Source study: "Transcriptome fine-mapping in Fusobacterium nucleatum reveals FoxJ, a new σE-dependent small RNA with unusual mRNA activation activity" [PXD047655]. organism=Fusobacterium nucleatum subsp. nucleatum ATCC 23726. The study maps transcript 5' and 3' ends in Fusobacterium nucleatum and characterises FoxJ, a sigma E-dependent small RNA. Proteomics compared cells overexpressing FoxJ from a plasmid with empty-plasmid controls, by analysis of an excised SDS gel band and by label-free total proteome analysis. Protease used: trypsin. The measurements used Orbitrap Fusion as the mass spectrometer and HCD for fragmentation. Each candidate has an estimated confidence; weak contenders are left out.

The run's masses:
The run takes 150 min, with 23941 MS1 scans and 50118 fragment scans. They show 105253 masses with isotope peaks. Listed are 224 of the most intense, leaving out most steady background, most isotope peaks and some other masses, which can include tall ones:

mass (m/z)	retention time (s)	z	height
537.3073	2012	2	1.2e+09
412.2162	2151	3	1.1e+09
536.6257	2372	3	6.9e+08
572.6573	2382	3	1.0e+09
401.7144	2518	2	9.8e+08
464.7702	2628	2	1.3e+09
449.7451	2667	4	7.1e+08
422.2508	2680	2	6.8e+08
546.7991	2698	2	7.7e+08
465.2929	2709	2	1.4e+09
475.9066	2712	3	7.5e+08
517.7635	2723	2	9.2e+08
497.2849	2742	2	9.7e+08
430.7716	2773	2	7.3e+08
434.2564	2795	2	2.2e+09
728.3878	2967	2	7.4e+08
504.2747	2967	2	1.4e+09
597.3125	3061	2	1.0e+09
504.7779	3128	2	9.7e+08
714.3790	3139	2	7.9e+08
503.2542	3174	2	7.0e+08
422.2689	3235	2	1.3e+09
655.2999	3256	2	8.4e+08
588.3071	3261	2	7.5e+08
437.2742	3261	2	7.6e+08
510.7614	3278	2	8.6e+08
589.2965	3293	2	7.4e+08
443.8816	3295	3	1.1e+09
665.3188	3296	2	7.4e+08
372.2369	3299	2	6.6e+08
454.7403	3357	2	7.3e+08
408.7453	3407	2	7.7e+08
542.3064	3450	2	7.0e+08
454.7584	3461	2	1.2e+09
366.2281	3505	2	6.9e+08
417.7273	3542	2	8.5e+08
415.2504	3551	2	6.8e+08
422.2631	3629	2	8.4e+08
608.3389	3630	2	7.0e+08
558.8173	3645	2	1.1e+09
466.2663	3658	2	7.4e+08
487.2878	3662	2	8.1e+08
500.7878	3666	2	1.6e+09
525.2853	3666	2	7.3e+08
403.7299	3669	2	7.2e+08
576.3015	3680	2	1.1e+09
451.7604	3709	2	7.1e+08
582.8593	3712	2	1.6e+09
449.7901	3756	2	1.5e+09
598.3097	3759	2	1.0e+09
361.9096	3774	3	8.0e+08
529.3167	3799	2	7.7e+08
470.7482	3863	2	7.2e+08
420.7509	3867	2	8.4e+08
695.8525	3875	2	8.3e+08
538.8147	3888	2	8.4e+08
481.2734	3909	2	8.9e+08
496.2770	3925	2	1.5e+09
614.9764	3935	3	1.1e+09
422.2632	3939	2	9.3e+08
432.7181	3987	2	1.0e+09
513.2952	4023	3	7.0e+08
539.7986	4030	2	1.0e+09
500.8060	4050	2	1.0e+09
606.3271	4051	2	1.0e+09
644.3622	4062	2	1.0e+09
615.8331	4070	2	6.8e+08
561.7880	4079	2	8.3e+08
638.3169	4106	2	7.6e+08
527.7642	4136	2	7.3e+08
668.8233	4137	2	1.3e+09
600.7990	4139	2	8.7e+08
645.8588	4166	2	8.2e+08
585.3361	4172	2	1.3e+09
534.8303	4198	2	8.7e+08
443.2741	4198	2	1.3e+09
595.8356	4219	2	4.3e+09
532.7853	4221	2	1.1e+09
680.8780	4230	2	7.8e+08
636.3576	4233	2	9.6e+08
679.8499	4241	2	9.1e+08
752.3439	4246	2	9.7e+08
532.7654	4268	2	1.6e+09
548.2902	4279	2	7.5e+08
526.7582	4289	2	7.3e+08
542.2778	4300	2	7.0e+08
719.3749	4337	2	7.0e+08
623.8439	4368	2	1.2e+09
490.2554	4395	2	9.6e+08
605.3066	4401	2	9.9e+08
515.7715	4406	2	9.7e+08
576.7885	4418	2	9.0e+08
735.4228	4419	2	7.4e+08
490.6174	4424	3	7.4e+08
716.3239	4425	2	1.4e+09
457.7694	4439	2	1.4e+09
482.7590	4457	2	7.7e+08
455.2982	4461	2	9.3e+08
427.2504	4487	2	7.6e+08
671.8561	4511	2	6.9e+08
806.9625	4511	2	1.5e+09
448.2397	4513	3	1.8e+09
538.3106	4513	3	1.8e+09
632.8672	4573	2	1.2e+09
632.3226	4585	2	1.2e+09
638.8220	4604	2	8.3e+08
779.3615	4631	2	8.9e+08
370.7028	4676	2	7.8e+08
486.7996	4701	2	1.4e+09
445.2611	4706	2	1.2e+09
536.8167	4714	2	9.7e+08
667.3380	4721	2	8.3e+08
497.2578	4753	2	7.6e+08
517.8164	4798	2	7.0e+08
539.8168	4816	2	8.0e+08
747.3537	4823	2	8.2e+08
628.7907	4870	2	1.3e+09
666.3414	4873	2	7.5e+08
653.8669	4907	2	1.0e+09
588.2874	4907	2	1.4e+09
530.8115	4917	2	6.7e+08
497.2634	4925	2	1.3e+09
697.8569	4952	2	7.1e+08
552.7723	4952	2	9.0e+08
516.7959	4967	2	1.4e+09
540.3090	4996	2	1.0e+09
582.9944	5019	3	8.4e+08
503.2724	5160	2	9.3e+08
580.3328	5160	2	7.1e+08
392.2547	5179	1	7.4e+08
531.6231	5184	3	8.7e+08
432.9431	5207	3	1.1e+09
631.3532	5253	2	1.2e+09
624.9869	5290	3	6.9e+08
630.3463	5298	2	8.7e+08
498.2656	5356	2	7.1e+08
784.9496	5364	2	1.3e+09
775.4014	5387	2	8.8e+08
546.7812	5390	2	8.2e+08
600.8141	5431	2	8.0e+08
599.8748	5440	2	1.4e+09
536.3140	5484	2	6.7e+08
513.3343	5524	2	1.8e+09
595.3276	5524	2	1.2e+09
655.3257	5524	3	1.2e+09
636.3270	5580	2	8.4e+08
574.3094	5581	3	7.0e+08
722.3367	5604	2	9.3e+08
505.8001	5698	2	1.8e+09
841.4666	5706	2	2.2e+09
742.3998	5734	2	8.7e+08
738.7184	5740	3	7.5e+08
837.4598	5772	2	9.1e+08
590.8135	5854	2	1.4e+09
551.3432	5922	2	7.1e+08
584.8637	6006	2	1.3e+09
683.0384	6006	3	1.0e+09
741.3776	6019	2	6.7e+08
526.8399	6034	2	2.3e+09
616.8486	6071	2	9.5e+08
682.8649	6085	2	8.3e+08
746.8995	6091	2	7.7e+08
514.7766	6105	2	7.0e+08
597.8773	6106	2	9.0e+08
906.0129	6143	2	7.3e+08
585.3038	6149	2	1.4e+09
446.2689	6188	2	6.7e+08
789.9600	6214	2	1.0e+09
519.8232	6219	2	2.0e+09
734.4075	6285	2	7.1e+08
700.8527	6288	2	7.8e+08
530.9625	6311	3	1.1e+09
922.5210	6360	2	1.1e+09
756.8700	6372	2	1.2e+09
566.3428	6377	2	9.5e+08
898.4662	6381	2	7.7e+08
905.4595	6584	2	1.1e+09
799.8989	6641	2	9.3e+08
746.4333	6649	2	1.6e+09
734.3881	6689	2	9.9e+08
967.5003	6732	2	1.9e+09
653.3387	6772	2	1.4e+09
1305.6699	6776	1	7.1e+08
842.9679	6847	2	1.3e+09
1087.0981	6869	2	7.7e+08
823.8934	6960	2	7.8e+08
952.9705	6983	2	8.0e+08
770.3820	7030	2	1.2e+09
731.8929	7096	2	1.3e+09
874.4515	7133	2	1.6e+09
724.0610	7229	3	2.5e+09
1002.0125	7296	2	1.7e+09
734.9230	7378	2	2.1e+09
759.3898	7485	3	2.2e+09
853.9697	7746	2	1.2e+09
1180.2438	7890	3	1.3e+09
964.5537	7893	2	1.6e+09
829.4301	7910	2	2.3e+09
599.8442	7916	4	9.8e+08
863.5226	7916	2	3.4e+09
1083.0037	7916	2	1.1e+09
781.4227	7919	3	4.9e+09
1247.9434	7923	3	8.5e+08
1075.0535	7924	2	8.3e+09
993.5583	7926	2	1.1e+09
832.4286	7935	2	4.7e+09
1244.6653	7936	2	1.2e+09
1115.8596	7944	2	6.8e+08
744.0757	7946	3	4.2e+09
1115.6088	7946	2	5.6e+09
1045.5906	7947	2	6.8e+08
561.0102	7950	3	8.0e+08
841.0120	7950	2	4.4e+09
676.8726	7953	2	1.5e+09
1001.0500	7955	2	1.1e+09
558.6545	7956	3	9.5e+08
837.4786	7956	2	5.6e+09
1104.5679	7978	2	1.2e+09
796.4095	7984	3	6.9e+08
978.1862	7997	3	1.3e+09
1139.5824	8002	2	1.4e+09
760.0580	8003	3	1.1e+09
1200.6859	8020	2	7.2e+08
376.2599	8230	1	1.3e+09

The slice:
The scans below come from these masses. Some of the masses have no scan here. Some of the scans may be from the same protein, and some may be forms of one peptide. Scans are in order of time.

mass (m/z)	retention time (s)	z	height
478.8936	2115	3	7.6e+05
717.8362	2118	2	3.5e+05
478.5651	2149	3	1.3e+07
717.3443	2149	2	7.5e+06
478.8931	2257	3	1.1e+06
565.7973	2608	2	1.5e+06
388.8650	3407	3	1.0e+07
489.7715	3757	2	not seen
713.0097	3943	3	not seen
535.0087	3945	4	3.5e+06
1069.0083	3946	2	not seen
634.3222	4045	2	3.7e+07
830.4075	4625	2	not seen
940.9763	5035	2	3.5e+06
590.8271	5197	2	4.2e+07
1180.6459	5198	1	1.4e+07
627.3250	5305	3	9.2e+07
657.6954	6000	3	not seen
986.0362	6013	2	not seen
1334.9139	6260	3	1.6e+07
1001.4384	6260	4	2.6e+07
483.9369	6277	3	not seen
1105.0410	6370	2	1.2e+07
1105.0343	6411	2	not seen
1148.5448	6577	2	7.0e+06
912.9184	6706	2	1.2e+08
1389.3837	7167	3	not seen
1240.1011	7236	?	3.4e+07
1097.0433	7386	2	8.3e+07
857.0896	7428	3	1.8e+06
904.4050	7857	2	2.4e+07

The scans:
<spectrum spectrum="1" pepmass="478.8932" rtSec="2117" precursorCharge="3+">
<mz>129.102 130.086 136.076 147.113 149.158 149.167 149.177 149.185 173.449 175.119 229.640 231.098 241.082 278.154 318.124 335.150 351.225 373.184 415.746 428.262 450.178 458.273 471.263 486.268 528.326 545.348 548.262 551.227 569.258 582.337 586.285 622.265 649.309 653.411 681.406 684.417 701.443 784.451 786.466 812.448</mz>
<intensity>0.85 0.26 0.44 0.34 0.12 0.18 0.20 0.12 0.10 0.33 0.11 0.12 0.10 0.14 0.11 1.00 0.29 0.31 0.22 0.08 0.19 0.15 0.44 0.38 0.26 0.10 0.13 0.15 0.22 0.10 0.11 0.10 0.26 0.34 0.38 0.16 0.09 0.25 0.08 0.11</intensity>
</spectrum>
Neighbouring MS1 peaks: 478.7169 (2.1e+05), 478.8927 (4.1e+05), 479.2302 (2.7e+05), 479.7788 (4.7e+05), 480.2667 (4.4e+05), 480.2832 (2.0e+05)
What each peak is:
y1 +R	175.119
y2 +C(+57.02)	335.150
y3 +N(+0.98)	450.178
y4 +T	551.227
y5 +A	622.265
b5	586.285
y2-NH3	318.124
b5-NH3	569.258
Leading candidate: KVDENLNATN(+0.98)C(+57.02)R (secure, 99%)
From: CRISPR-associated regulatory protein, DevR family (cst2, D5RD29)

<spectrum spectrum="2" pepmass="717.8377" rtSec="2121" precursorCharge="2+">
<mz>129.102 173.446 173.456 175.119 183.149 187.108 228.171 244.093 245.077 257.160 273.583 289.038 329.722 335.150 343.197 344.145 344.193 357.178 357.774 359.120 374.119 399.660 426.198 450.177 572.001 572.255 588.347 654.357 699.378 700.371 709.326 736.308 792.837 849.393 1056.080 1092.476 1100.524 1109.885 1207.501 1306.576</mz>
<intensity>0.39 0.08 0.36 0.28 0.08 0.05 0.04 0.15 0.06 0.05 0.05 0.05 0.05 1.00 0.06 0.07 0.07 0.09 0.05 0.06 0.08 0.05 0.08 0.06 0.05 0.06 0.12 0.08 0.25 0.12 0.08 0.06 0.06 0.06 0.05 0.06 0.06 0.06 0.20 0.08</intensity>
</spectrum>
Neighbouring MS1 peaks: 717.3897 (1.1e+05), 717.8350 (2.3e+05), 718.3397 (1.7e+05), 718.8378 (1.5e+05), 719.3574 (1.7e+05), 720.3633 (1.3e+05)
The same neutral mass as scan 1, at another charge and at about the same time. The peaks in common include that scan's y1, y2 and y3.
What each peak is:
y1 +R	175.119
y2 +C(+57.02)	335.150
y3 +N(+0.98)	450.177
y6 +NAT	736.308
y7 +L	849.393
y9 +EN	1092.476
y10 +D	1207.501
y11 +V	1306.576
b2 +KV	228.171
b3 +D	343.197
b6 +ENL	699.378
b10	1100.524
parent-NH3++	709.326
internal-EN	244.093
internal-DE	245.077
internal-VDE	344.145
internal-ENL	357.178
internal-DEN	359.120
Leading candidate: KVDENLNATN(+0.98)C(+57.02)R (secure, 99%)
From: CRISPR-associated regulatory protein, DevR family (cst2, D5RD29)

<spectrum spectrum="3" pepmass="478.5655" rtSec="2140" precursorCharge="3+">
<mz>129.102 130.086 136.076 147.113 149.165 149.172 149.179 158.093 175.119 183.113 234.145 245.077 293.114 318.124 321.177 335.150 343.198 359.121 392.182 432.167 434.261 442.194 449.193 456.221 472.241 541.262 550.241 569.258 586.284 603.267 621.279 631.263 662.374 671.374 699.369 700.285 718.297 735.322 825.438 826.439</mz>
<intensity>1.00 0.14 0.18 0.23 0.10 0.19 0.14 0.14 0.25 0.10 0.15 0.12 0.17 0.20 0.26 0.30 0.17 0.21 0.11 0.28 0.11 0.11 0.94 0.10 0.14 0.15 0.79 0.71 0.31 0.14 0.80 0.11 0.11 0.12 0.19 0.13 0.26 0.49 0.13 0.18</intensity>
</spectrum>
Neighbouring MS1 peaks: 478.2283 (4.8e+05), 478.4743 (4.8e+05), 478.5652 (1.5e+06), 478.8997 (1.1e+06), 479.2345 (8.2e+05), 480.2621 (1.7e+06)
Compared with scan 1, this peptide measures about 0.98 Da lighter. Shared peaks include that scan's b5, y1 and y2. Moved by the same mass: scan 1's y3 to 449.193, y4 to 550.241, y5 to 621.279.
What each peak is:
y1 +R	175.119
y2 +C(+57.02)	335.150
y3 +N	449.193
y4 +T	550.241
y5 +A	621.279
y6 +N	735.322
b3 +KVD	343.198
b4 +E	472.241
b5 +N	586.284
b6 +L	699.369
y1-NH3	158.093
y2-NH3	318.124
y3-NH3	432.167
y5-H2O	603.267
y6-NH3	718.297
b5-NH3	569.258
a6	671.374
internal-DE	245.077
internal-DEN	359.121
Leading candidate: KVDENLNATNC(+57.02)R (secure, 99%)
From: CRISPR-associated regulatory protein, DevR family (cst2, D5RD29)
Looks chimeric with: KYEVISSK, charge 2, m/z 477.27; its peaks: y1 147.113, y2 234.145, y3 321.177, y4 434.261, y6 662.374, y7 825.438

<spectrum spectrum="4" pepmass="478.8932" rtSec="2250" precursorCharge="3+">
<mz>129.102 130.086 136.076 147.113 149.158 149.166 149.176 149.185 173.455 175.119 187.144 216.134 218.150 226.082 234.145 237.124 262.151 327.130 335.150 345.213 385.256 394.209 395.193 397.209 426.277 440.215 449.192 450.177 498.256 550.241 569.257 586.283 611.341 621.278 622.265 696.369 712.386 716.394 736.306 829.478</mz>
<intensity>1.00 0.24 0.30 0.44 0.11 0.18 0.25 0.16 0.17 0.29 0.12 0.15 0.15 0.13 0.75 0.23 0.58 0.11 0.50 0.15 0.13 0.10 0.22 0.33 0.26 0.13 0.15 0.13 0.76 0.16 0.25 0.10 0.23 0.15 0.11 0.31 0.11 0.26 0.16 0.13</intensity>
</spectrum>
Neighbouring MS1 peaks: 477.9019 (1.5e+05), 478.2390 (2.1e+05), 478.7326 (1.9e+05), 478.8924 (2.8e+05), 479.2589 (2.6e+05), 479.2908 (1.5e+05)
The same precursor as scan 1, but 2 min later. A modification may sit on another residue here, which would move the fragments between the two sites. Shared peaks include that scan's b5, y1 and y2.
What each peak is:
y1 +R	175.119
y2 +C(+57.02)	335.150
y3 +N	449.192
y4 +T	550.241
y5 +A	621.278
y6 +N(+0.98)	736.306
b5	586.283
b5-NH3	569.257
b11-NH3++	622.265
Leading candidate: KVDENLN(+0.98)ATNC(+57.02)R (probable, 95%)
From: CRISPR-associated regulatory protein, DevR family (cst2, D5RD29)

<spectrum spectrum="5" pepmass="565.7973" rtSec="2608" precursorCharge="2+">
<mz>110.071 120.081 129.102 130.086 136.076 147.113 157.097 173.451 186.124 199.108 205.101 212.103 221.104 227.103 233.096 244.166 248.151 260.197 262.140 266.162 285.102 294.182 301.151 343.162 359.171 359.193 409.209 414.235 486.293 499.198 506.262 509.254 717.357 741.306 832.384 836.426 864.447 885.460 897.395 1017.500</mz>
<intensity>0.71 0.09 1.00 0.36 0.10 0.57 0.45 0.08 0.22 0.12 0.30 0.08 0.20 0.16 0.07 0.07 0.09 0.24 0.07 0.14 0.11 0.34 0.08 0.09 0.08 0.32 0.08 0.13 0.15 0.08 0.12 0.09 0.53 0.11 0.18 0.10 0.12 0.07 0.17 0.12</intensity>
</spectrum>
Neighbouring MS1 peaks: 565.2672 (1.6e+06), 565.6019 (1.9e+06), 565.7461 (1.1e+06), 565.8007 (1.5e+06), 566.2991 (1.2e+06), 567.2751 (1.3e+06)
What each peak is:
y1 +K	147.113
y2 +D	262.140
y3 +P	359.193
y4 +F	506.262
y6 +PN	717.357
y7 +D	832.384
y9 +GK	1017.500
y9++	509.254
b4	414.235
y1-H2O	129.102
y1-NH3	130.086
internal-GKD	301.151
internal-PNF	359.171
immonium F	120.081
Leading candidate: IGKDPNFPDK (secure, 99%)
From: CRISPR-associated regulatory protein, DevR family (cst2, D5RD29)

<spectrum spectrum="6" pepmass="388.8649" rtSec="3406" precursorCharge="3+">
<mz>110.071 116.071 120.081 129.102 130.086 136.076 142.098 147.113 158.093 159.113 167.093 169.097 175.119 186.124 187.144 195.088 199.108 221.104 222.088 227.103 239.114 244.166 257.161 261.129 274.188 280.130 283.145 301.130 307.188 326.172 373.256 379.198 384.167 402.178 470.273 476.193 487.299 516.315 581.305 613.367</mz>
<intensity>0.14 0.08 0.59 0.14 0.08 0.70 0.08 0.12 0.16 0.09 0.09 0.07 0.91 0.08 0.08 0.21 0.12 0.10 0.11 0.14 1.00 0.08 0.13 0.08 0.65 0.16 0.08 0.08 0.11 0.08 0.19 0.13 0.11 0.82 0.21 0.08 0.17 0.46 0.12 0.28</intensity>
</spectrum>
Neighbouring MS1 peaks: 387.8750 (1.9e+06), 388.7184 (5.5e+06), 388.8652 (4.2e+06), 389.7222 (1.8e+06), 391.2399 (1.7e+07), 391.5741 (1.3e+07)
What each peak is:
y1 +R	175.119
y2 +V	274.188
y3 +V	373.256
y4 +N	487.299
b2 +TH	239.114
b3 +Y	402.178
y1-NH3	158.093
y2-NH3	257.161
y4-NH3	470.273
b2-H2O	221.104
b3-H2O	384.167
internal-HY	301.130
immonium H	110.071
immonium F	120.081
immonium Y	136.076
Leading candidate: THYFENVVR (secure, 99%)
From: CRISPR-associated regulatory protein, DevR family (cst2, D5RD29)

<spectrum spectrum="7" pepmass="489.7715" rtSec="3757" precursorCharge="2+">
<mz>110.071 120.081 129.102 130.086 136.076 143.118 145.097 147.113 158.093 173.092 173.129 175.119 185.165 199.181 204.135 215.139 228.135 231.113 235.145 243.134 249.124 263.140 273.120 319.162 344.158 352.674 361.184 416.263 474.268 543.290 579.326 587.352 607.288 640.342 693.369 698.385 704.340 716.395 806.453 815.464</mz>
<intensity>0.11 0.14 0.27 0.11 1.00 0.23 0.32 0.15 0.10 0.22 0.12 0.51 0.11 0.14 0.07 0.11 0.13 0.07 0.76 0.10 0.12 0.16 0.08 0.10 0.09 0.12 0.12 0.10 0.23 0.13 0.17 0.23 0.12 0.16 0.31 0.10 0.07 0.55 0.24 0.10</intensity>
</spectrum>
What each peak is:
y1 +R	175.119
y3 +LQ	416.263
y4 +Y	579.326
y5 +N	693.369
y6 +L	806.453
b2 +TA	173.092
y1-NH3	158.093
a2	145.097
immonium Y	136.076
Leading candidate: TALNYLQR (probable, 95%)
From: Probable nicotinate-nucleotide pyrophosphorylase [carboxylating] (nadC, D5RE64)
Looks chimeric with: YVEIIADR, charge 2, m/z 489.77; its peaks: b2 263.140, y3 361.184, y4 474.268, y5 587.352, y6 716.395, y7 815.464

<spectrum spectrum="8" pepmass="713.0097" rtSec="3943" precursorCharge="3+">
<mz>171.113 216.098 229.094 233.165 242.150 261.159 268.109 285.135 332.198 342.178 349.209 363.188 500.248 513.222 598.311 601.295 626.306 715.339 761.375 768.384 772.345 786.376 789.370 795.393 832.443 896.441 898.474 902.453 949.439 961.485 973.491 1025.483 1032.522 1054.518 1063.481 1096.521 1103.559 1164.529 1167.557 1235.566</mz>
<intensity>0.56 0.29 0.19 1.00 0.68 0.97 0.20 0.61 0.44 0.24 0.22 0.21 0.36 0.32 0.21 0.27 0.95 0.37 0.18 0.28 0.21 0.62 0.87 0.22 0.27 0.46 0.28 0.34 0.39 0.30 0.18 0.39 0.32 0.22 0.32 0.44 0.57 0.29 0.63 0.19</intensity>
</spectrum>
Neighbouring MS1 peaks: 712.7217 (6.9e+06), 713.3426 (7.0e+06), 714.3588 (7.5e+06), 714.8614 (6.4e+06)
What each peak is:
y3 +TDK	363.188
y4 +H	500.248
y5 +T	601.295
y6 +N	715.339
y7 +A	786.376
y8 +Y	949.439
y9 +N	1063.481
y10 +T	1164.529
y11 +A	1235.566
b2 +FH	285.135
b4 +NN	513.222
b5 +L	626.306
b6 +Y	789.370
b7 +L	902.453
b8 +A	973.491
b6-NH3	772.345
a5	598.311
a6	761.375
internal-TN	216.098
internal-NN	229.094
internal-NNL	342.178
Leading candidate: FHNNLYLATNYANTHTDK (secure, 99%)
From: CRISPR-associated regulatory protein, DevR family (cst2, D5RD29)

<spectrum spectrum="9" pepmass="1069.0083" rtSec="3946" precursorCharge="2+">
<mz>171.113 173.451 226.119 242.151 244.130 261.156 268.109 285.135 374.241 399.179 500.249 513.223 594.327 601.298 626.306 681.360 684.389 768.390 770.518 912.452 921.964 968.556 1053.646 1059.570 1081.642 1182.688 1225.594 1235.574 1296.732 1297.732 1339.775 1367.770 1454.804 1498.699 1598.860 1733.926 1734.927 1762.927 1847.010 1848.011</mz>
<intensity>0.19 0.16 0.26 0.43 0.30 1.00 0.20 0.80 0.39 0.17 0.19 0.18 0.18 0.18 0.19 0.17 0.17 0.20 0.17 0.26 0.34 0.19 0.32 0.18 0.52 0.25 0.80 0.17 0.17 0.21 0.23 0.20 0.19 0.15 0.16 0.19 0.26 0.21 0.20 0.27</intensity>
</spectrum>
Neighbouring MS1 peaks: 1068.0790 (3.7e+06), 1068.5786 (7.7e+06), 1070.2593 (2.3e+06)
The same neutral mass as scan 8, in a different charge state and at about the same time. Recurring here: that scan's b2, b4, b5, y4, y5 and y11.
What each peak is:
y4	500.249
y5 +T	601.298
y11	1235.574
b2 +FH	285.135
b3 +N	399.179
b4 +N	513.223
b5 +L	626.306
y2-H2O	244.130
Leading candidate: FHNNLYLATNYANTHTDK (probable, 90%)
From: CRISPR-associated regulatory protein, DevR family (cst2, D5RD29)

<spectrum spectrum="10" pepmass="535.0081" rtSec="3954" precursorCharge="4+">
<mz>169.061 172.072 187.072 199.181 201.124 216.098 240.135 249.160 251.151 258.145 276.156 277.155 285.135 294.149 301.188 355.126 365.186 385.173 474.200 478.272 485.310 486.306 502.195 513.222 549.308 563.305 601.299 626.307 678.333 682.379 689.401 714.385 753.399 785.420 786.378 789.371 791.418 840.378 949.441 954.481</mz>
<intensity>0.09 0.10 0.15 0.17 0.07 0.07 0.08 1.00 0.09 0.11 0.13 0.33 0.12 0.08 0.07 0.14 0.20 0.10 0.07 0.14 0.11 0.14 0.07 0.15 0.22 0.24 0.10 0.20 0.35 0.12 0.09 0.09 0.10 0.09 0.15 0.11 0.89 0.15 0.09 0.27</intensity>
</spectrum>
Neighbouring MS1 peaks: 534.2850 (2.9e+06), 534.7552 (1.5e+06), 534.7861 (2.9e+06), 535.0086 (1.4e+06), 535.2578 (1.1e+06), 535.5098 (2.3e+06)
Same neutral mass as scan 9, in a different charge state and at about the same time. The peaks in common include scan 9's b2, b4, b5 and y5.
What each peak is:
y5	601.299
y7 +AN	786.378
y8 +Y	949.441
b2 +FH	285.135
b4 +NN	513.222
b5 +L	626.307
b6 +Y	789.371
Leading candidate: FHNNLYLATNYANTHTDK (probable, 90%)
From: CRISPR-associated regulatory protein, DevR family (cst2, D5RD29)
Looks chimeric with: LYLDSSIEK, charge 2, m/z 534.28; its peaks: y2 276.156, b2 277.155, y5 563.305, y6 678.333, y7 791.418, y8 954.481

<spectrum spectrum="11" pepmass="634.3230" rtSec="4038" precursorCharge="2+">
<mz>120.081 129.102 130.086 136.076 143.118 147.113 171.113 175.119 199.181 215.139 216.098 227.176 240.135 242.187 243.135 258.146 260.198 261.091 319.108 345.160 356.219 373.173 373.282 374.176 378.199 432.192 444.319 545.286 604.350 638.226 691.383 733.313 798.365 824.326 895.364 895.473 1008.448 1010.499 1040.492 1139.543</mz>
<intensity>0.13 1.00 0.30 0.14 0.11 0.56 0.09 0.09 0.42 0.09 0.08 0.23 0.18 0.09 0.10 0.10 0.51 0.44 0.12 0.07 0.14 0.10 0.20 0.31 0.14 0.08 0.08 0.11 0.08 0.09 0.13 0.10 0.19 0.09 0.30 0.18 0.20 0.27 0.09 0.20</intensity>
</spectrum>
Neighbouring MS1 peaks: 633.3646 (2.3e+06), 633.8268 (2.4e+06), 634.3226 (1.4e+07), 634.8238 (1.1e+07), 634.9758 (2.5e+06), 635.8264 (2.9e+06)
What each peak is:
y1 +K	147.113
y2 +L	260.198
y3 +L	373.282
y4 +A	444.319
y5 +C(+57.02)	604.350
y6 +S	691.383
y8 +GF	895.473
y9 +D	1010.499
y10 +E	1139.543
b2 +KE	258.146
b3 +D	373.173
b7	824.326
b8 +A	895.364
b9 +L	1008.448
y1-H2O	129.102
y1-NH3	130.086
y2-H2O	242.187
b2-H2O	240.135
internal-LL-CO	199.181
internal-LL	227.176
internal-SC(+57.02)A	319.108
internal-C(+57.02)AL	345.160
internal-SC(+57.02)AL	432.192
immonium F	120.081
Leading candidate: KEDGFSC(+57.02)ALLK (secure, 99%)
From: CRISPR-associated regulatory protein, DevR family (cst2, D5RD29)

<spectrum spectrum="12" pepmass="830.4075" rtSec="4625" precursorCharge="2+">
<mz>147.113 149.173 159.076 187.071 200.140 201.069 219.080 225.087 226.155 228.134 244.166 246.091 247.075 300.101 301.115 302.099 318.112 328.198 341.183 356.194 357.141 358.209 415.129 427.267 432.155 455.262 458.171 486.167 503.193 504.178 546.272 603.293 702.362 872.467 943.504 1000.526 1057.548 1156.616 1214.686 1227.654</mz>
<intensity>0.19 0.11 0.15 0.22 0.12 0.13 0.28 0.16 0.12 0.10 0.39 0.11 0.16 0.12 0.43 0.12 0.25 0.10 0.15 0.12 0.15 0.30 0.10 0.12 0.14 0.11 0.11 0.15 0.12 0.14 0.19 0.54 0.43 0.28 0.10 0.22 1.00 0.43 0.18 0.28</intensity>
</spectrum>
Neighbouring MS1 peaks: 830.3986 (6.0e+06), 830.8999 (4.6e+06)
What each peak is: none
Leading candidate: no peptide assigned
Several fragments fit a peptide of similar m/z: DANMAVGGAGIVGGMNPK, charge 2, m/z 829.91; its peaks: y1 147.113, b2 187.071, y2 244.166, b3 301.115, y3 358.209, b4 432.155, b5 503.193, y5 546.272, y6 603.293, y7 702.362, y9 872.467, y10 943.504, y11 1000.526, y12 1057.548, y13 1156.616, y14 1227.654

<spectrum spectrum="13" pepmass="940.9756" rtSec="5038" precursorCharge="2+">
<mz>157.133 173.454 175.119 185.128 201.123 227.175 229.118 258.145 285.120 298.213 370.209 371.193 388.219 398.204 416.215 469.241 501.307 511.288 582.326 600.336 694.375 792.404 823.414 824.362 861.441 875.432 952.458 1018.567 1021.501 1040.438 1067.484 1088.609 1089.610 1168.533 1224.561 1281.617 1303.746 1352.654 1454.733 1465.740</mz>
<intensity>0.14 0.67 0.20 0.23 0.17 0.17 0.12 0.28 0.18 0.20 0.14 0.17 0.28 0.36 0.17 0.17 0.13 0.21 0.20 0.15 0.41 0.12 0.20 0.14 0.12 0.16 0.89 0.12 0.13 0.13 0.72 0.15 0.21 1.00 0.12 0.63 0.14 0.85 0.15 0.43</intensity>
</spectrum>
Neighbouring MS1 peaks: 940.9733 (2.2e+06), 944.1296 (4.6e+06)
What each peak is:
y5	694.375
y6 +E	823.414
y7 +E	952.458
y8 +N(+0.98)	1067.484
y9 +T	1168.533
y10 +L	1281.617
y11 +A	1352.654
y12 +L	1465.740
b5	416.215
b7 +LA	600.336
b4-H2O	285.120
b5-H2O	398.204
b6-H2O	511.288
b7-H2O	582.326
a5	388.219
internal-LA-CO	157.133
internal-LA	185.128
internal-LL	227.175
internal-SGL	258.145
internal-LLA	298.213
Leading candidate: GTSGLLALTN(+0.98)EEMRPYK (secure, 99%)
From: Ion-translocating oxidoreductase complex subunit C (rnfC, D5RF80)

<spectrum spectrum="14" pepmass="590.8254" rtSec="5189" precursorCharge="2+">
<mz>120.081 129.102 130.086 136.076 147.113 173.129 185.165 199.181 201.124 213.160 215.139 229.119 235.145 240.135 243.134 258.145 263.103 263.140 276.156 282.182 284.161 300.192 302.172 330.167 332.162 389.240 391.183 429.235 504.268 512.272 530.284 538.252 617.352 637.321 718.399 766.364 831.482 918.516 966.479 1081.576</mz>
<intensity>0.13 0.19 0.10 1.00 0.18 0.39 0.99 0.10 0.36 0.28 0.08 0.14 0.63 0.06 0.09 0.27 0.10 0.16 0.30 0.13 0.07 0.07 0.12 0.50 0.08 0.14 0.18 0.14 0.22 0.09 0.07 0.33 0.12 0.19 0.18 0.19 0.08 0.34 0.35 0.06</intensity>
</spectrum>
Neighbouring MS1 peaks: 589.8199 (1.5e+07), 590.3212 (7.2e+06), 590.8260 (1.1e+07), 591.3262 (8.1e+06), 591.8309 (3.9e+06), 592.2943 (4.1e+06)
What each peak is:
y1 +K	147.113
y2 +E	276.156
y3 +L	389.240
y4 +D	504.268
y5 +I	617.352
y6 +T	718.399
y7 +L	831.482
y8 +S	918.516
y9 +Y	1081.576
b2 +VY	263.140
y1-H2O	129.102
y1-NH3	130.086
y2-H2O	258.145
b3-H2O	332.162
a2	235.145
internal-SL-CO	173.129
internal-SL	201.124
internal-LT	215.139
internal-ID	229.119
internal-LE	243.134
internal-SLT-H2O	284.161
internal-SLT	302.172
internal-TID	330.167
immonium Y	136.076
Leading candidate: VYSLTIDLEK (secure, 99%)
From: CRISPR-associated regulatory protein, DevR family (cst2, D5RD29)
Looks chimeric with: IVSIEVFDEK, charge 2, m/z 589.82; its peaks: b2 213.160, b3 300.192, y3 391.183, y4 538.252, y5 637.321, y6 766.364, y8 966.479

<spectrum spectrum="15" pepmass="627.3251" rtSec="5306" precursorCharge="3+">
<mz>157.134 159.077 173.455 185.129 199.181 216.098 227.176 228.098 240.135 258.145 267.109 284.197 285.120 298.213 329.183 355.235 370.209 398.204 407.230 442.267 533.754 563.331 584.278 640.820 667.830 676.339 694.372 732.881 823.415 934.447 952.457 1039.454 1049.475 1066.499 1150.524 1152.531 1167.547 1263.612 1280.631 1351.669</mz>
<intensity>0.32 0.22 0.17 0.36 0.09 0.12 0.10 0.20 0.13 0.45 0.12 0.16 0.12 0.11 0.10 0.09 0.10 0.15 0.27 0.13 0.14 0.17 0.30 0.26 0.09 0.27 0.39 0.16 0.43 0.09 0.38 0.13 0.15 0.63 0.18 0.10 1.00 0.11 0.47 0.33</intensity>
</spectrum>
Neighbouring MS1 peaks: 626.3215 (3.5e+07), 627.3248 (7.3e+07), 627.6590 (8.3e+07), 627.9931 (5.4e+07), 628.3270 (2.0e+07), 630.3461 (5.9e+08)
Relative to scan 13, the neutral mass is about 0.98 Da lighter. The peaks in common include scan 13's y5, y6 and y7. Shifted by that mass: that scan's y8 to 1066.499, y9 to 1167.547, y10 to 1280.631, y11 to 1351.669.
What each peak is:
y3 +PYK	407.230
y4 +R	563.331
y5 +M	694.372
y6 +E	823.415
y7 +E	952.457
y8 +N	1066.499
y8++	533.754
y9 +T	1167.547
y9++	584.278
y10 +L	1280.631
y10++	640.820
y11 +A	1351.669
y11++	676.339
y12++ +L	732.881
b2 +GT	159.077
y7-H2O	934.447
y8-NH3	1049.475
y9-NH3	1150.524
y10-NH3	1263.612
y11-NH3++	667.830
b3-H2O	228.098
b4-H2O	285.120
b5-H2O	398.204
internal-LA-CO	157.134
internal-LA	185.129
internal-LL-CO	199.181
internal-TN	216.098
internal-LL	227.176
internal-SGL-H2O	240.135
internal-SGL	258.145
internal-GLL	284.197
internal-LLA	298.213
internal-LTN	329.183
internal-GLLA	355.235
Leading candidate: GTSGLLALTNEEMRPYK (secure, 99%)
From: Ion-translocating oxidoreductase complex subunit C (rnfC, D5RF80)

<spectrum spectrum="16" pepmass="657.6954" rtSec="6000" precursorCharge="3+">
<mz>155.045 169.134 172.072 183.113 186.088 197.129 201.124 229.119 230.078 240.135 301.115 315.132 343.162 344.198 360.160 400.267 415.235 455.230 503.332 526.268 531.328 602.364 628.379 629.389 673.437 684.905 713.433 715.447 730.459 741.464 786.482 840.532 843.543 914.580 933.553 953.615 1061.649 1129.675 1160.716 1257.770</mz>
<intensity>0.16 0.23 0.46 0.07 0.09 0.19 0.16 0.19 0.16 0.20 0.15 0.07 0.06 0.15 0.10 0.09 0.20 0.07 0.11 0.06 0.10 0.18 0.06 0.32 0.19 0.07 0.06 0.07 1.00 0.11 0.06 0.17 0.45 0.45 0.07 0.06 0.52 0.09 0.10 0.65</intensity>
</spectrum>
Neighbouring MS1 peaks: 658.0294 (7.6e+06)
What each peak is:
y4	503.332
y6 +GL	673.437
y7 +G	730.459
y8 +I	843.543
y9 +A	914.580
y10 +F	1061.649
y10++	531.328
y11 +V	1160.716
y12 +P	1257.770
y12++	629.389
b2 +GN	172.072
y7-NH3	713.433
y13-H2O++	684.905
b2-NH3	155.045
internal-PV-CO	169.134
internal-LS-H2O	183.113
internal-NA	186.088
internal-PV	197.129
internal-LS	201.124
internal-LD	229.119
internal-DN	230.078
internal-DNA	301.115
internal-NAE	315.132
internal-NLD	343.162
internal-PVF	344.198
internal-PVFA	415.235
Leading candidate: GNLDNAEPVFAIGGLSLRK (secure, 99%)
From: CRISPR-associated regulatory protein, DevR family (cst2, D5RD29)

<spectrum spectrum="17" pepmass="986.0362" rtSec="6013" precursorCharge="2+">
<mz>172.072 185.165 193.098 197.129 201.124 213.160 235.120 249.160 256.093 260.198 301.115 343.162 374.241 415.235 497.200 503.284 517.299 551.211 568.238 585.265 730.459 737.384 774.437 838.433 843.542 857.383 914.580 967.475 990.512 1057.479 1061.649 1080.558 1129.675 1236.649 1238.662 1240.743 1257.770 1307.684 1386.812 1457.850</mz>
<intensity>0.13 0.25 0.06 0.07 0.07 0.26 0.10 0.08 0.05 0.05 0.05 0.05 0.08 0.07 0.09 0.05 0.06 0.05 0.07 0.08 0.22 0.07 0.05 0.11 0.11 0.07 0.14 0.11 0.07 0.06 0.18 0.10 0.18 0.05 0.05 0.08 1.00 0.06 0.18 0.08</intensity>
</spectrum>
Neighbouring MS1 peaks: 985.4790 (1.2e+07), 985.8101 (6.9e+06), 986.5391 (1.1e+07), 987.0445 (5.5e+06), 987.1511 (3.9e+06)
The same neutral mass as scan 16, at another charge and at about the same time. The peaks in common include that scan's b2, y7, y8, y9, y10 and y12.
What each peak is:
y7	730.459
y8 +I	843.542
y9 +A	914.580
y10 +F	1061.649
y12 +PV	1257.770
y13 +E	1386.812
y14 +A	1457.850
b2 +GN	172.072
b6	585.265
y12-NH3	1240.743
b5-NH3	497.200
b6-NH3	568.238
internal-PV	197.129
internal-LS	201.124
internal-DNA	301.115
internal-NLD	343.162
internal-PVFA	415.235
Leading candidate: GNLDNAEPVFAIGGLSLRK (probable, 90%)
From: CRISPR-associated regulatory protein, DevR family (cst2, D5RD29)
Looks chimeric with: GYDSAGIAFVTDSGIQIEK, charge 2, m/z 985.98; its peaks: y4 517.299, b6 551.211, y7 774.437, y9 990.512, y11 1236.649, y12 1307.684

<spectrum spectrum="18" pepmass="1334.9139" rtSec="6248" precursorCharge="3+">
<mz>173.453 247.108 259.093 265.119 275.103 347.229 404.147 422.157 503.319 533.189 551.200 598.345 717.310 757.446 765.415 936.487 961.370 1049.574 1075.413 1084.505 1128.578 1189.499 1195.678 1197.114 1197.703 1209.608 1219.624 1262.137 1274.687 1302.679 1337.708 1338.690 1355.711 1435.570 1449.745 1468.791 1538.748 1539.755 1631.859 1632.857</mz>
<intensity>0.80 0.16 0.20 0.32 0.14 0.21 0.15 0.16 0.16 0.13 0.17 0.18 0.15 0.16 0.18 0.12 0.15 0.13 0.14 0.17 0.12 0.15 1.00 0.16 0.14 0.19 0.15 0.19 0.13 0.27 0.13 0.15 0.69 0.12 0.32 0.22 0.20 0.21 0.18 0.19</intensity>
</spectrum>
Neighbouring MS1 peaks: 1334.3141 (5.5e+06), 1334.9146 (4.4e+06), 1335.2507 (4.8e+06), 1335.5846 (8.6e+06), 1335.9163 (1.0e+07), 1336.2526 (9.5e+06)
What each peak is:
y3 +SIK	347.229
y7	757.446
y11	1195.678
y11++	598.345
y12 +C(+57.02)	1355.711
y13 +I	1468.791
y14 +Y	1631.859
b3 +EYE	422.157
b4 +E	551.200
b8	961.370
b9 +N	1075.413
y12-H2O	1337.708
y12-NH3	1338.690
b2-H2O	275.103
b3-H2O	404.147
b4-H2O	533.189
a2	265.119
internal-EE	259.093
y14 isotope	1632.857
Leading candidate: EYEEMAAHNLMDC(+57.02)IEC(+57.02)GSC(+57.02)AYIC(+57.02)PANRPLAESIK (probable, 90%)
From: Ion-translocating oxidoreductase complex subunit C (rnfC, D5RF80)

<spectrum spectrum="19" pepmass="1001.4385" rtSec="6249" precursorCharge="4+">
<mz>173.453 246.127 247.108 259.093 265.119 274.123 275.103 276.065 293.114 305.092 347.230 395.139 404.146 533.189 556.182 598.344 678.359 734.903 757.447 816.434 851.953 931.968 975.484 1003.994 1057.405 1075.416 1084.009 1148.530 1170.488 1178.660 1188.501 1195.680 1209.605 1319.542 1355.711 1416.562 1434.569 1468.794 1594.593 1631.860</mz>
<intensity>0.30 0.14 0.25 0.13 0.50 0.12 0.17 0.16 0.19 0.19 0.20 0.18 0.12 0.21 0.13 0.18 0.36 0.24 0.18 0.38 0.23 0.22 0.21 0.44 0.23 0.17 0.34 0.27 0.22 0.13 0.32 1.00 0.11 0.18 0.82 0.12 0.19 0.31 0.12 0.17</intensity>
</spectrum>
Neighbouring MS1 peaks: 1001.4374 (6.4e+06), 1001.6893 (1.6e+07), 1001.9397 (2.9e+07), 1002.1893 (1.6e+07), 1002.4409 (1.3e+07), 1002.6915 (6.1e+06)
The same neutral mass as scan 18, at another charge and at about the same time. Shared peaks include that scan's b9, y3, y7, y11, y11++, y12, y13 and y14.
What each peak is:
y3 +SIK	347.230
y7	757.447
y11	1195.680
y11++	598.344
y12 +C(+57.02)	1355.711
y12++	678.359
y13 +I	1468.794
y13++	734.903
y14 +Y	1631.860
y14++	816.434
y15++ +A	851.953
y16++ +C(+57.02)	931.968
y17++ +S	975.484
y18++ +G	1003.994
y19++ +C(+57.02)	1084.009
y20++ +E	1148.530
b2 +EY	293.114
b9	1075.416
b10 +L	1188.501
b11 +M	1319.542
b12 +D	1434.569
b13 +C(+57.02)	1594.593
y11-NH3	1178.660
b2-H2O	275.103
b3-H2O	404.146
b4-H2O	533.189
b9-H2O	1057.405
b10-H2O	1170.488
b12-H2O	1416.562
a2	265.119
internal-C(+57.02)I-CO	246.127
internal-EE	259.093
internal-C(+57.02)I	274.123
internal-DC(+57.02)	276.065
internal-C(+57.02)GS	305.092
internal-C(+57.02)AY	395.139
Leading candidate: EYEEMAAHNLMDC(+57.02)IEC(+57.02)GSC(+57.02)AYIC(+57.02)PANRPLAESIK (secure, 99%)
From: Ion-translocating oxidoreductase complex subunit C (rnfC, D5RF80)

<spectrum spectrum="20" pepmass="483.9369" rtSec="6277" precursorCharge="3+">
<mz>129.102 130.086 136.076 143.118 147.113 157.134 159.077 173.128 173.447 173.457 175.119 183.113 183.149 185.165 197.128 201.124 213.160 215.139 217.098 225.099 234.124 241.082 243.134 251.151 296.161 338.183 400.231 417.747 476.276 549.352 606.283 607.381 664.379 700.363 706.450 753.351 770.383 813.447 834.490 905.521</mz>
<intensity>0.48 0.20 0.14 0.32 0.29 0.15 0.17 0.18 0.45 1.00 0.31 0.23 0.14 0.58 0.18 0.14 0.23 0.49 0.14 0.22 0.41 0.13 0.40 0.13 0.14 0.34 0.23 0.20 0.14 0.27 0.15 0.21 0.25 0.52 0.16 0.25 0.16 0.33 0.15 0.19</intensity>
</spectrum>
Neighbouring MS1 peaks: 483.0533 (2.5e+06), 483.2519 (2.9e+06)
What each peak is:
y1 +R	175.119
y4 +VFK	549.352
y5 +D	664.379
y7 +GL	834.490
y7++	417.747
y8 +A	905.521
b2-H2O	241.082
Leading candidate: EEGILAGLDVFKR isolated at M+3 (favoured, 75%)
From: Probable nicotinate-nucleotide pyrophosphorylase [carboxylating] (nadC, D5RE64), if the peptide is right

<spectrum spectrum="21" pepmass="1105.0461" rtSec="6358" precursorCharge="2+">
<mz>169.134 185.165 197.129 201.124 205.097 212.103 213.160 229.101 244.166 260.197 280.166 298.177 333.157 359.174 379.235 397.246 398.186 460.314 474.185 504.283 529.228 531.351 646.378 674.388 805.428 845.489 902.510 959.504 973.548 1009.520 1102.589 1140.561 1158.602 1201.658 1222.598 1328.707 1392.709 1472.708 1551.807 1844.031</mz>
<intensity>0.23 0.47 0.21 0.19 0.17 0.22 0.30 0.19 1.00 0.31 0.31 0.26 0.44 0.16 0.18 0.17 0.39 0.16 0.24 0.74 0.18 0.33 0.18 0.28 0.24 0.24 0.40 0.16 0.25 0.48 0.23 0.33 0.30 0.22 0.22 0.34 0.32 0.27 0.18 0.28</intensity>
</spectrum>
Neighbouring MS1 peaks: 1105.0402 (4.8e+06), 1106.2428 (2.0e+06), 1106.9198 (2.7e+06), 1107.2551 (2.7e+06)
What each peak is:
y2 +IK	260.197
y4 +TV	460.314
y5 +A	531.351
y6 +D	646.378
y11	1222.598
y13 +GL	1392.709
b2 +LV	213.160
y9-CH4SO	959.504
y11-CH4SO	1158.602
y13-CH4SO	1328.707
a2	185.165
Leading candidate: LVMGGPMMGLAQM(+15.99)TEDATVIK (probable, 90%)
From: Ion-translocating oxidoreductase complex subunit C (rnfC, D5RF80)

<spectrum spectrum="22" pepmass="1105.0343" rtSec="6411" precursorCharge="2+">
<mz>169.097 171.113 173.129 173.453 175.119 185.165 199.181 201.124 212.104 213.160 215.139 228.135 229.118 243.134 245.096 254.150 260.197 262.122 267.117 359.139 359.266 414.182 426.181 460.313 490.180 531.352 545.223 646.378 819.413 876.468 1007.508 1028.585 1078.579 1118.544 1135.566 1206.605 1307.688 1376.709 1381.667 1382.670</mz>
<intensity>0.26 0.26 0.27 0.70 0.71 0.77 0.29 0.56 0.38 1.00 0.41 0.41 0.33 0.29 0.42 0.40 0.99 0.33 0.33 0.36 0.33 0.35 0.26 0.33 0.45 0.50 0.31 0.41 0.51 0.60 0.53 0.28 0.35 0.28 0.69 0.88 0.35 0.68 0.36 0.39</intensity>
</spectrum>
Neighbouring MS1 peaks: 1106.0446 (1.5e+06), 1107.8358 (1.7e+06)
What each peak is:
y2 +IK	260.197
y3 +V	359.266
y4 +T	460.313
y5 +A	531.352
y6 +D	646.378
y8 +TE	876.468
y9 +M	1007.508
y10 +Q	1135.566
y11 +A	1206.605
y13 +GL	1376.709
b2 +LV	213.160
y10-NH3	1118.544
a2	185.165
internal-GL	171.113
internal-TV-CO	173.129
internal-TV	201.124
internal-GGP	212.104
Leading candidate: LVMGGPMM(+15.99)GLAQMTEDATVIK (uncertain, 40%) / LVMGGPM(+15.99)MGLAQMTEDATVIK (outside chance, 35%) / LVM(+15.99)GGPMMGLAQMTEDATVIK (outside chance, 10%)
From: Ion-translocating oxidoreductase complex subunit C (rnfC, D5RF80)

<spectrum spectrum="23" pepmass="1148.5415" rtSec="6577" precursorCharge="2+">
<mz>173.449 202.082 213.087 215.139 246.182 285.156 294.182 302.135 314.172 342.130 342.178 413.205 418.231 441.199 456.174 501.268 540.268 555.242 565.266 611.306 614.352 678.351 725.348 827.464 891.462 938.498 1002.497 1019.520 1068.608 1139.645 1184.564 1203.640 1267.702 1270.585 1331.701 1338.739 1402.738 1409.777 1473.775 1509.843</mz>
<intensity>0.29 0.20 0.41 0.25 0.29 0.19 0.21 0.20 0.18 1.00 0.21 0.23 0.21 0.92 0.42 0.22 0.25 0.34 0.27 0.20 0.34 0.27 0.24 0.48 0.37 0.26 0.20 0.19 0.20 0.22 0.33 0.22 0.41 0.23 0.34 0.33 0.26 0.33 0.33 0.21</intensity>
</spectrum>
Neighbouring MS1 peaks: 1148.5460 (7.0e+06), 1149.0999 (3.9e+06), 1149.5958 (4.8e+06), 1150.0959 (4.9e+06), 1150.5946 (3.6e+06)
What each peak is: none
Leading candidate: none found

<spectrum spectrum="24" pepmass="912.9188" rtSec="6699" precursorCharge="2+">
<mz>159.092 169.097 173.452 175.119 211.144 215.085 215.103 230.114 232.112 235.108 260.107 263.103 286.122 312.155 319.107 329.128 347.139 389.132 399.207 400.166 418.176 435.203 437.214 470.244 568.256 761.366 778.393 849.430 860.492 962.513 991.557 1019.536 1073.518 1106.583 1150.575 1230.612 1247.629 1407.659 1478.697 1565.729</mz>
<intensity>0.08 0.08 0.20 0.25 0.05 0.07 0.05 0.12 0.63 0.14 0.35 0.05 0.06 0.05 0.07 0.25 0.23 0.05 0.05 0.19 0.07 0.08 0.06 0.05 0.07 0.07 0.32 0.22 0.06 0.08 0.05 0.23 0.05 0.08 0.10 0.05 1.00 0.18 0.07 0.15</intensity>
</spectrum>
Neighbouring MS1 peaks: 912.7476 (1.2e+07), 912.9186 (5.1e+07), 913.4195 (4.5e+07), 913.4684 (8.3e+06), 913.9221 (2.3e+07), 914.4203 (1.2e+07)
What each peak is:
y1 +R	175.119
y3 +FD	437.214
y4 +M	568.256
y6 +PL	778.393
y7 +A	849.430
y8 +L	962.513
y9 +G	1019.536
y10 +M	1150.575
y11 +P	1247.629
y12 +C(+57.02)	1407.659
y13 +A	1478.697
y14 +S	1565.729
b2 +C(+57.02)V	260.107
b3 +S	347.139
b4 +A	418.176
y6-NH3	761.366
y11-NH3	1230.612
b3-H2O	329.128
b4-H2O	400.166
a2	232.112
internal-AP	169.097
internal-PL	211.144
internal-FD-CO	235.108
internal-FD	263.103
internal-PMG	286.122
internal-SAC(+57.02)	319.107
internal-C(+57.02)PM	389.132
internal-PMGL	399.207
internal-PMGLA	470.244
Leading candidate: C(+57.02)VSAC(+57.02)PMGLAPLMFDR (secure, 99%)
From: Ion-translocating oxidoreductase complex subunit C (rnfC, D5RF80)

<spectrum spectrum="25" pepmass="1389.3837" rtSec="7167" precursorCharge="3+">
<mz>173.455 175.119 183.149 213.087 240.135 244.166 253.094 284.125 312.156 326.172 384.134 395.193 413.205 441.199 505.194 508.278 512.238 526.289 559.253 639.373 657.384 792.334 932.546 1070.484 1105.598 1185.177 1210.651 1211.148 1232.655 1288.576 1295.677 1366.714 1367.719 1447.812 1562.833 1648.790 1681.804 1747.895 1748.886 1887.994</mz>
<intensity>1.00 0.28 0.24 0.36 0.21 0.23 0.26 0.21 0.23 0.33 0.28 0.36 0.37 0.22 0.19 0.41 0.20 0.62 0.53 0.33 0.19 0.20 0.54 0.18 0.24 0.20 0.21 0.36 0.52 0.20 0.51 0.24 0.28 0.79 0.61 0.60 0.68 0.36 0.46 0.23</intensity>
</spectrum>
What each peak is: none
Leading candidate: not identified

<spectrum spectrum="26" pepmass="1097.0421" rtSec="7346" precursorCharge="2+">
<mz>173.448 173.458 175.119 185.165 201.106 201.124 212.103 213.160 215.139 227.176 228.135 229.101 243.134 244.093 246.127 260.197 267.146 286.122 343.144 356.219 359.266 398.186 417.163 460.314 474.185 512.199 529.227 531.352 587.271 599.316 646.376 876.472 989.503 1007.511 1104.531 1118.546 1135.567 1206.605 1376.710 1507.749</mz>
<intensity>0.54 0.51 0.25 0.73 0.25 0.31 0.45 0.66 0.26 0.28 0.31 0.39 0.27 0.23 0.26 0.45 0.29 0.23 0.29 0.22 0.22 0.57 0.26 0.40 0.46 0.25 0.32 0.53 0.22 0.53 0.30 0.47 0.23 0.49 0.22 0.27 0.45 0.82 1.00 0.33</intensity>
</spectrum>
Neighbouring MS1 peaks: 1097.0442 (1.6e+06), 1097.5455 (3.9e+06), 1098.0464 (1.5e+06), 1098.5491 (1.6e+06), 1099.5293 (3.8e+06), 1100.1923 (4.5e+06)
Against scan 21, the neutral mass is about 16.01 Da lighter. Shared peaks include scan 21's b2, y2, y4, y5 and y6. Shifted by that mass: scan 21's y11 to 1206.605, y13 to 1376.710.
What each peak is:
y2 +IK	260.197
y3 +V	359.266
y4 +T	460.314
y5 +A	531.352
y6 +D	646.376
y8 +TE	876.472
y9 +M	1007.511
y10 +Q	1135.567
y11 +A	1206.605
y13 +GL	1376.710
y14 +M	1507.749
b2 +LV	213.160
y9-H2O	989.503
y10-NH3	1118.546
a2	185.165
internal-PM-CO	201.106
internal-TV	201.124
internal-GGP	212.103
internal-PM	229.101
internal-GPM	286.122
internal-MGGP	343.144
internal-GPMM	417.163
Leading candidate: LVMGGPMMGLAQMTEDATVIK (secure, 99%)
From: Ion-translocating oxidoreductase complex subunit C (rnfC, D5RF80)

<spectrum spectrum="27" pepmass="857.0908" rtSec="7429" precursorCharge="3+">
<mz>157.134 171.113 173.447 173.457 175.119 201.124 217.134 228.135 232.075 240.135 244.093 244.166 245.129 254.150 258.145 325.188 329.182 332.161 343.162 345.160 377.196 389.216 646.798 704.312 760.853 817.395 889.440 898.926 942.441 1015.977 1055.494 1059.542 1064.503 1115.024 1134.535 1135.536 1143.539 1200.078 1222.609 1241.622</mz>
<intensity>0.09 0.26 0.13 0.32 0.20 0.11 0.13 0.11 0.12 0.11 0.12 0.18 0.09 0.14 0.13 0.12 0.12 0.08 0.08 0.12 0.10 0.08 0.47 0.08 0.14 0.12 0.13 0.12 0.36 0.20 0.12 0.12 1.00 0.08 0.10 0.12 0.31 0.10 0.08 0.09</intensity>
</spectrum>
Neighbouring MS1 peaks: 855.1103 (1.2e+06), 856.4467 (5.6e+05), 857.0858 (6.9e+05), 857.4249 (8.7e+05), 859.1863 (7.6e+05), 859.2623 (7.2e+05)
What each peak is:
y1 +R	175.119
y3 +MA	377.196
y11++	646.798
y12++ +D	704.312
y13++ +L	760.853
y14++ +I	817.395
y15++ +Y	898.926
y16++ +S	942.441
y17++ +F	1015.977
y18++ +P	1064.503
y19++ +T	1115.024
y20++ +G	1143.539
y21++ +I	1200.078
b2 +VA	171.113
y18-H2O++	1055.494
y20-H2O++	1134.535
internal-PF-CO	217.134
internal-IN	228.135
internal-PF	245.129
internal-PFS	332.161
internal-LDN	343.162
Leading candidate: VAIGTPFSYILDNCGINREEMAR (secure, 99%)
From: Ion-translocating oxidoreductase complex subunit C (rnfC, D5RF80)

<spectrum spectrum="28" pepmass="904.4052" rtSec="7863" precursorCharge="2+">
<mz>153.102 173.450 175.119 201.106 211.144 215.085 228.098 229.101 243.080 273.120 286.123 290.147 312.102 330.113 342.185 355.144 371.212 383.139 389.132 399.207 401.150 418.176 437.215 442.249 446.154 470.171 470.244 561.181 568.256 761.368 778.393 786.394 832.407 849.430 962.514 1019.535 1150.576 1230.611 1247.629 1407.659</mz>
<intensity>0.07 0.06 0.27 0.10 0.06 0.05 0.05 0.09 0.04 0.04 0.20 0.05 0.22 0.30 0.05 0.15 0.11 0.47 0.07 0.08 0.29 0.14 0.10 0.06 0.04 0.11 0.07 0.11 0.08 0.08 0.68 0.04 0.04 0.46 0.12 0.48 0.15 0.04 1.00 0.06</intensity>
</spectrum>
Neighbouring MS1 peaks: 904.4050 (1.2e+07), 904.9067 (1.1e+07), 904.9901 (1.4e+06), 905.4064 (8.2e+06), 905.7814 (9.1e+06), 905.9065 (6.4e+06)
Compared with scan 24, this peptide measures about 17.03 Da lighter. Recurring here: that scan's y4, y6, y7, y8, y9, y10, y11 and y12. Shifted by that mass: that scan's b2 to 243.080, b3 to 330.113, b4 to 401.150.
What each peak is:
y1 +R	175.119
y2 +D	290.147
y3 +F	437.215
y4 +M	568.256
y6 +PL	778.393
y7 +A	849.430
y8 +L	962.514
y9 +G	1019.535
y10 +M	1150.576
y11 +P	1247.629
y12 +C(+57.02)	1407.659
b2 +C(+39.99)V	243.080
b3 +S	330.113
b4 +A	401.150
b5 +C(+57.02)	561.181
y2-NH3	273.120
y6-NH3	761.368
y7-NH3	832.407
y11-NH3	1230.611
b3-H2O	312.102
b4-H2O	383.139
a2	215.085
internal-PM-CO	201.106
internal-PL	211.144
internal-PM	229.101
internal-PMG	286.123
internal-PLM	342.185
internal-C(+57.02)PM	389.132
internal-PMGL	399.207
internal-VSAC(+57.02)	418.176
internal-C(+57.02)PMG	446.154
internal-PMGLA	470.244
Leading candidate: C(+39.99)VSAC(+57.02)PMGLAPLMFDR (favoured, 75%)
From: Ion-translocating oxidoreductase complex subunit C (rnfC, D5RF80), if the peptide is right

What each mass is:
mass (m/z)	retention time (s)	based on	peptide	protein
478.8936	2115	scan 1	KVDENLNATN(+0.98)C(+57.02)R	cst2
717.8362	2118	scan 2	KVDENLNATN(+0.98)C(+57.02)R	cst2
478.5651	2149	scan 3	KVDENLNATNC(+57.02)R	cst2
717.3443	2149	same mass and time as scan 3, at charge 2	KVDENLNATNC(+57.02)R	cst2
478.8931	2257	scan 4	KVDENLN(+0.98)ATNC(+57.02)R	cst2
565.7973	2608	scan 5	IGKDPNFPDK	cst2
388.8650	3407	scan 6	THYFENVVR	cst2
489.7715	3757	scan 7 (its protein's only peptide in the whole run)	TALNYLQR	nadC (rests on one peptide)
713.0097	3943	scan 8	FHNNLYLATNYANTHTDK	cst2
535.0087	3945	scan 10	FHNNLYLATNYANTHTDK	cst2
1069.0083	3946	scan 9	FHNNLYLATNYANTHTDK	cst2
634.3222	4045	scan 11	KEDGFSC(+57.02)ALLK	cst2
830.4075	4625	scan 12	unassigned	-
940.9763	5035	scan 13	GTSGLLALTN(+0.98)EEMRPYK	rnfC
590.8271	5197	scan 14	VYSLTIDLEK	cst2
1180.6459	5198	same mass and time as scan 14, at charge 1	VYSLTIDLEK	cst2
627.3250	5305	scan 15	GTSGLLALTNEEMRPYK	rnfC
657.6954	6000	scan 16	GNLDNAEPVFAIGGLSLRK	cst2
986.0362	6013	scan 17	GNLDNAEPVFAIGGLSLRK	cst2
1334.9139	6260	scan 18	EYEEMAAHNLMDC(+57.02)IEC(+57.02)GSC(+57.02)AYIC(+57.02)PANRPLAESIK	rnfC
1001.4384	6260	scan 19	EYEEMAAHNLMDC(+57.02)IEC(+57.02)GSC(+57.02)AYIC(+57.02)PANRPLAESIK	rnfC
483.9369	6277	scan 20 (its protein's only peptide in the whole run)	EEGILAGLDVFKR isolated at M+3 (uncertain)	nadC, if the peptide is right (rests on one peptide)
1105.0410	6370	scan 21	LVMGGPMMGLAQM(+15.99)TEDATVIK	rnfC
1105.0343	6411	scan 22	LVMGGPMM(+15.99)GLAQMTEDATVIK (site uncertain)	rnfC
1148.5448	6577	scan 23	unassigned	-
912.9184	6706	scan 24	C(+57.02)VSAC(+57.02)PMGLAPLMFDR	rnfC
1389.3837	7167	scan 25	unassigned	-
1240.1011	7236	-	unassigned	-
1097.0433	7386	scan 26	LVMGGPMMGLAQMTEDATVIK	rnfC
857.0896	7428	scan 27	VAIGTPFSYILDNCGINREEMAR	rnfC
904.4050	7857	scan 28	C(+39.99)VSAC(+57.02)PMGLAPLMFDR (uncertain)	rnfC, if the peptide is right

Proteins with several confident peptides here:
- Scans 1, 2, 3, 4, 5, 6, 8, 9, 10, 11, 14, 16 and 17: 7 peptides of CRISPR-associated regulatory protein, DevR family (cst2, D5RD29). These scans cover residues 71-82, 119-136, 165-184, 211-238 and 254-264 of its 300 residues.
- Scans 13, 15, 18, 19, 21, 22, 24, 26 and 27: 5 peptides of Ion-translocating oxidoreductase complex subunit C (rnfC, D5RF80). These scans cover residues 306-366, 376-391 and 397-430 of its 441 residues. Scan 28 may belong here too.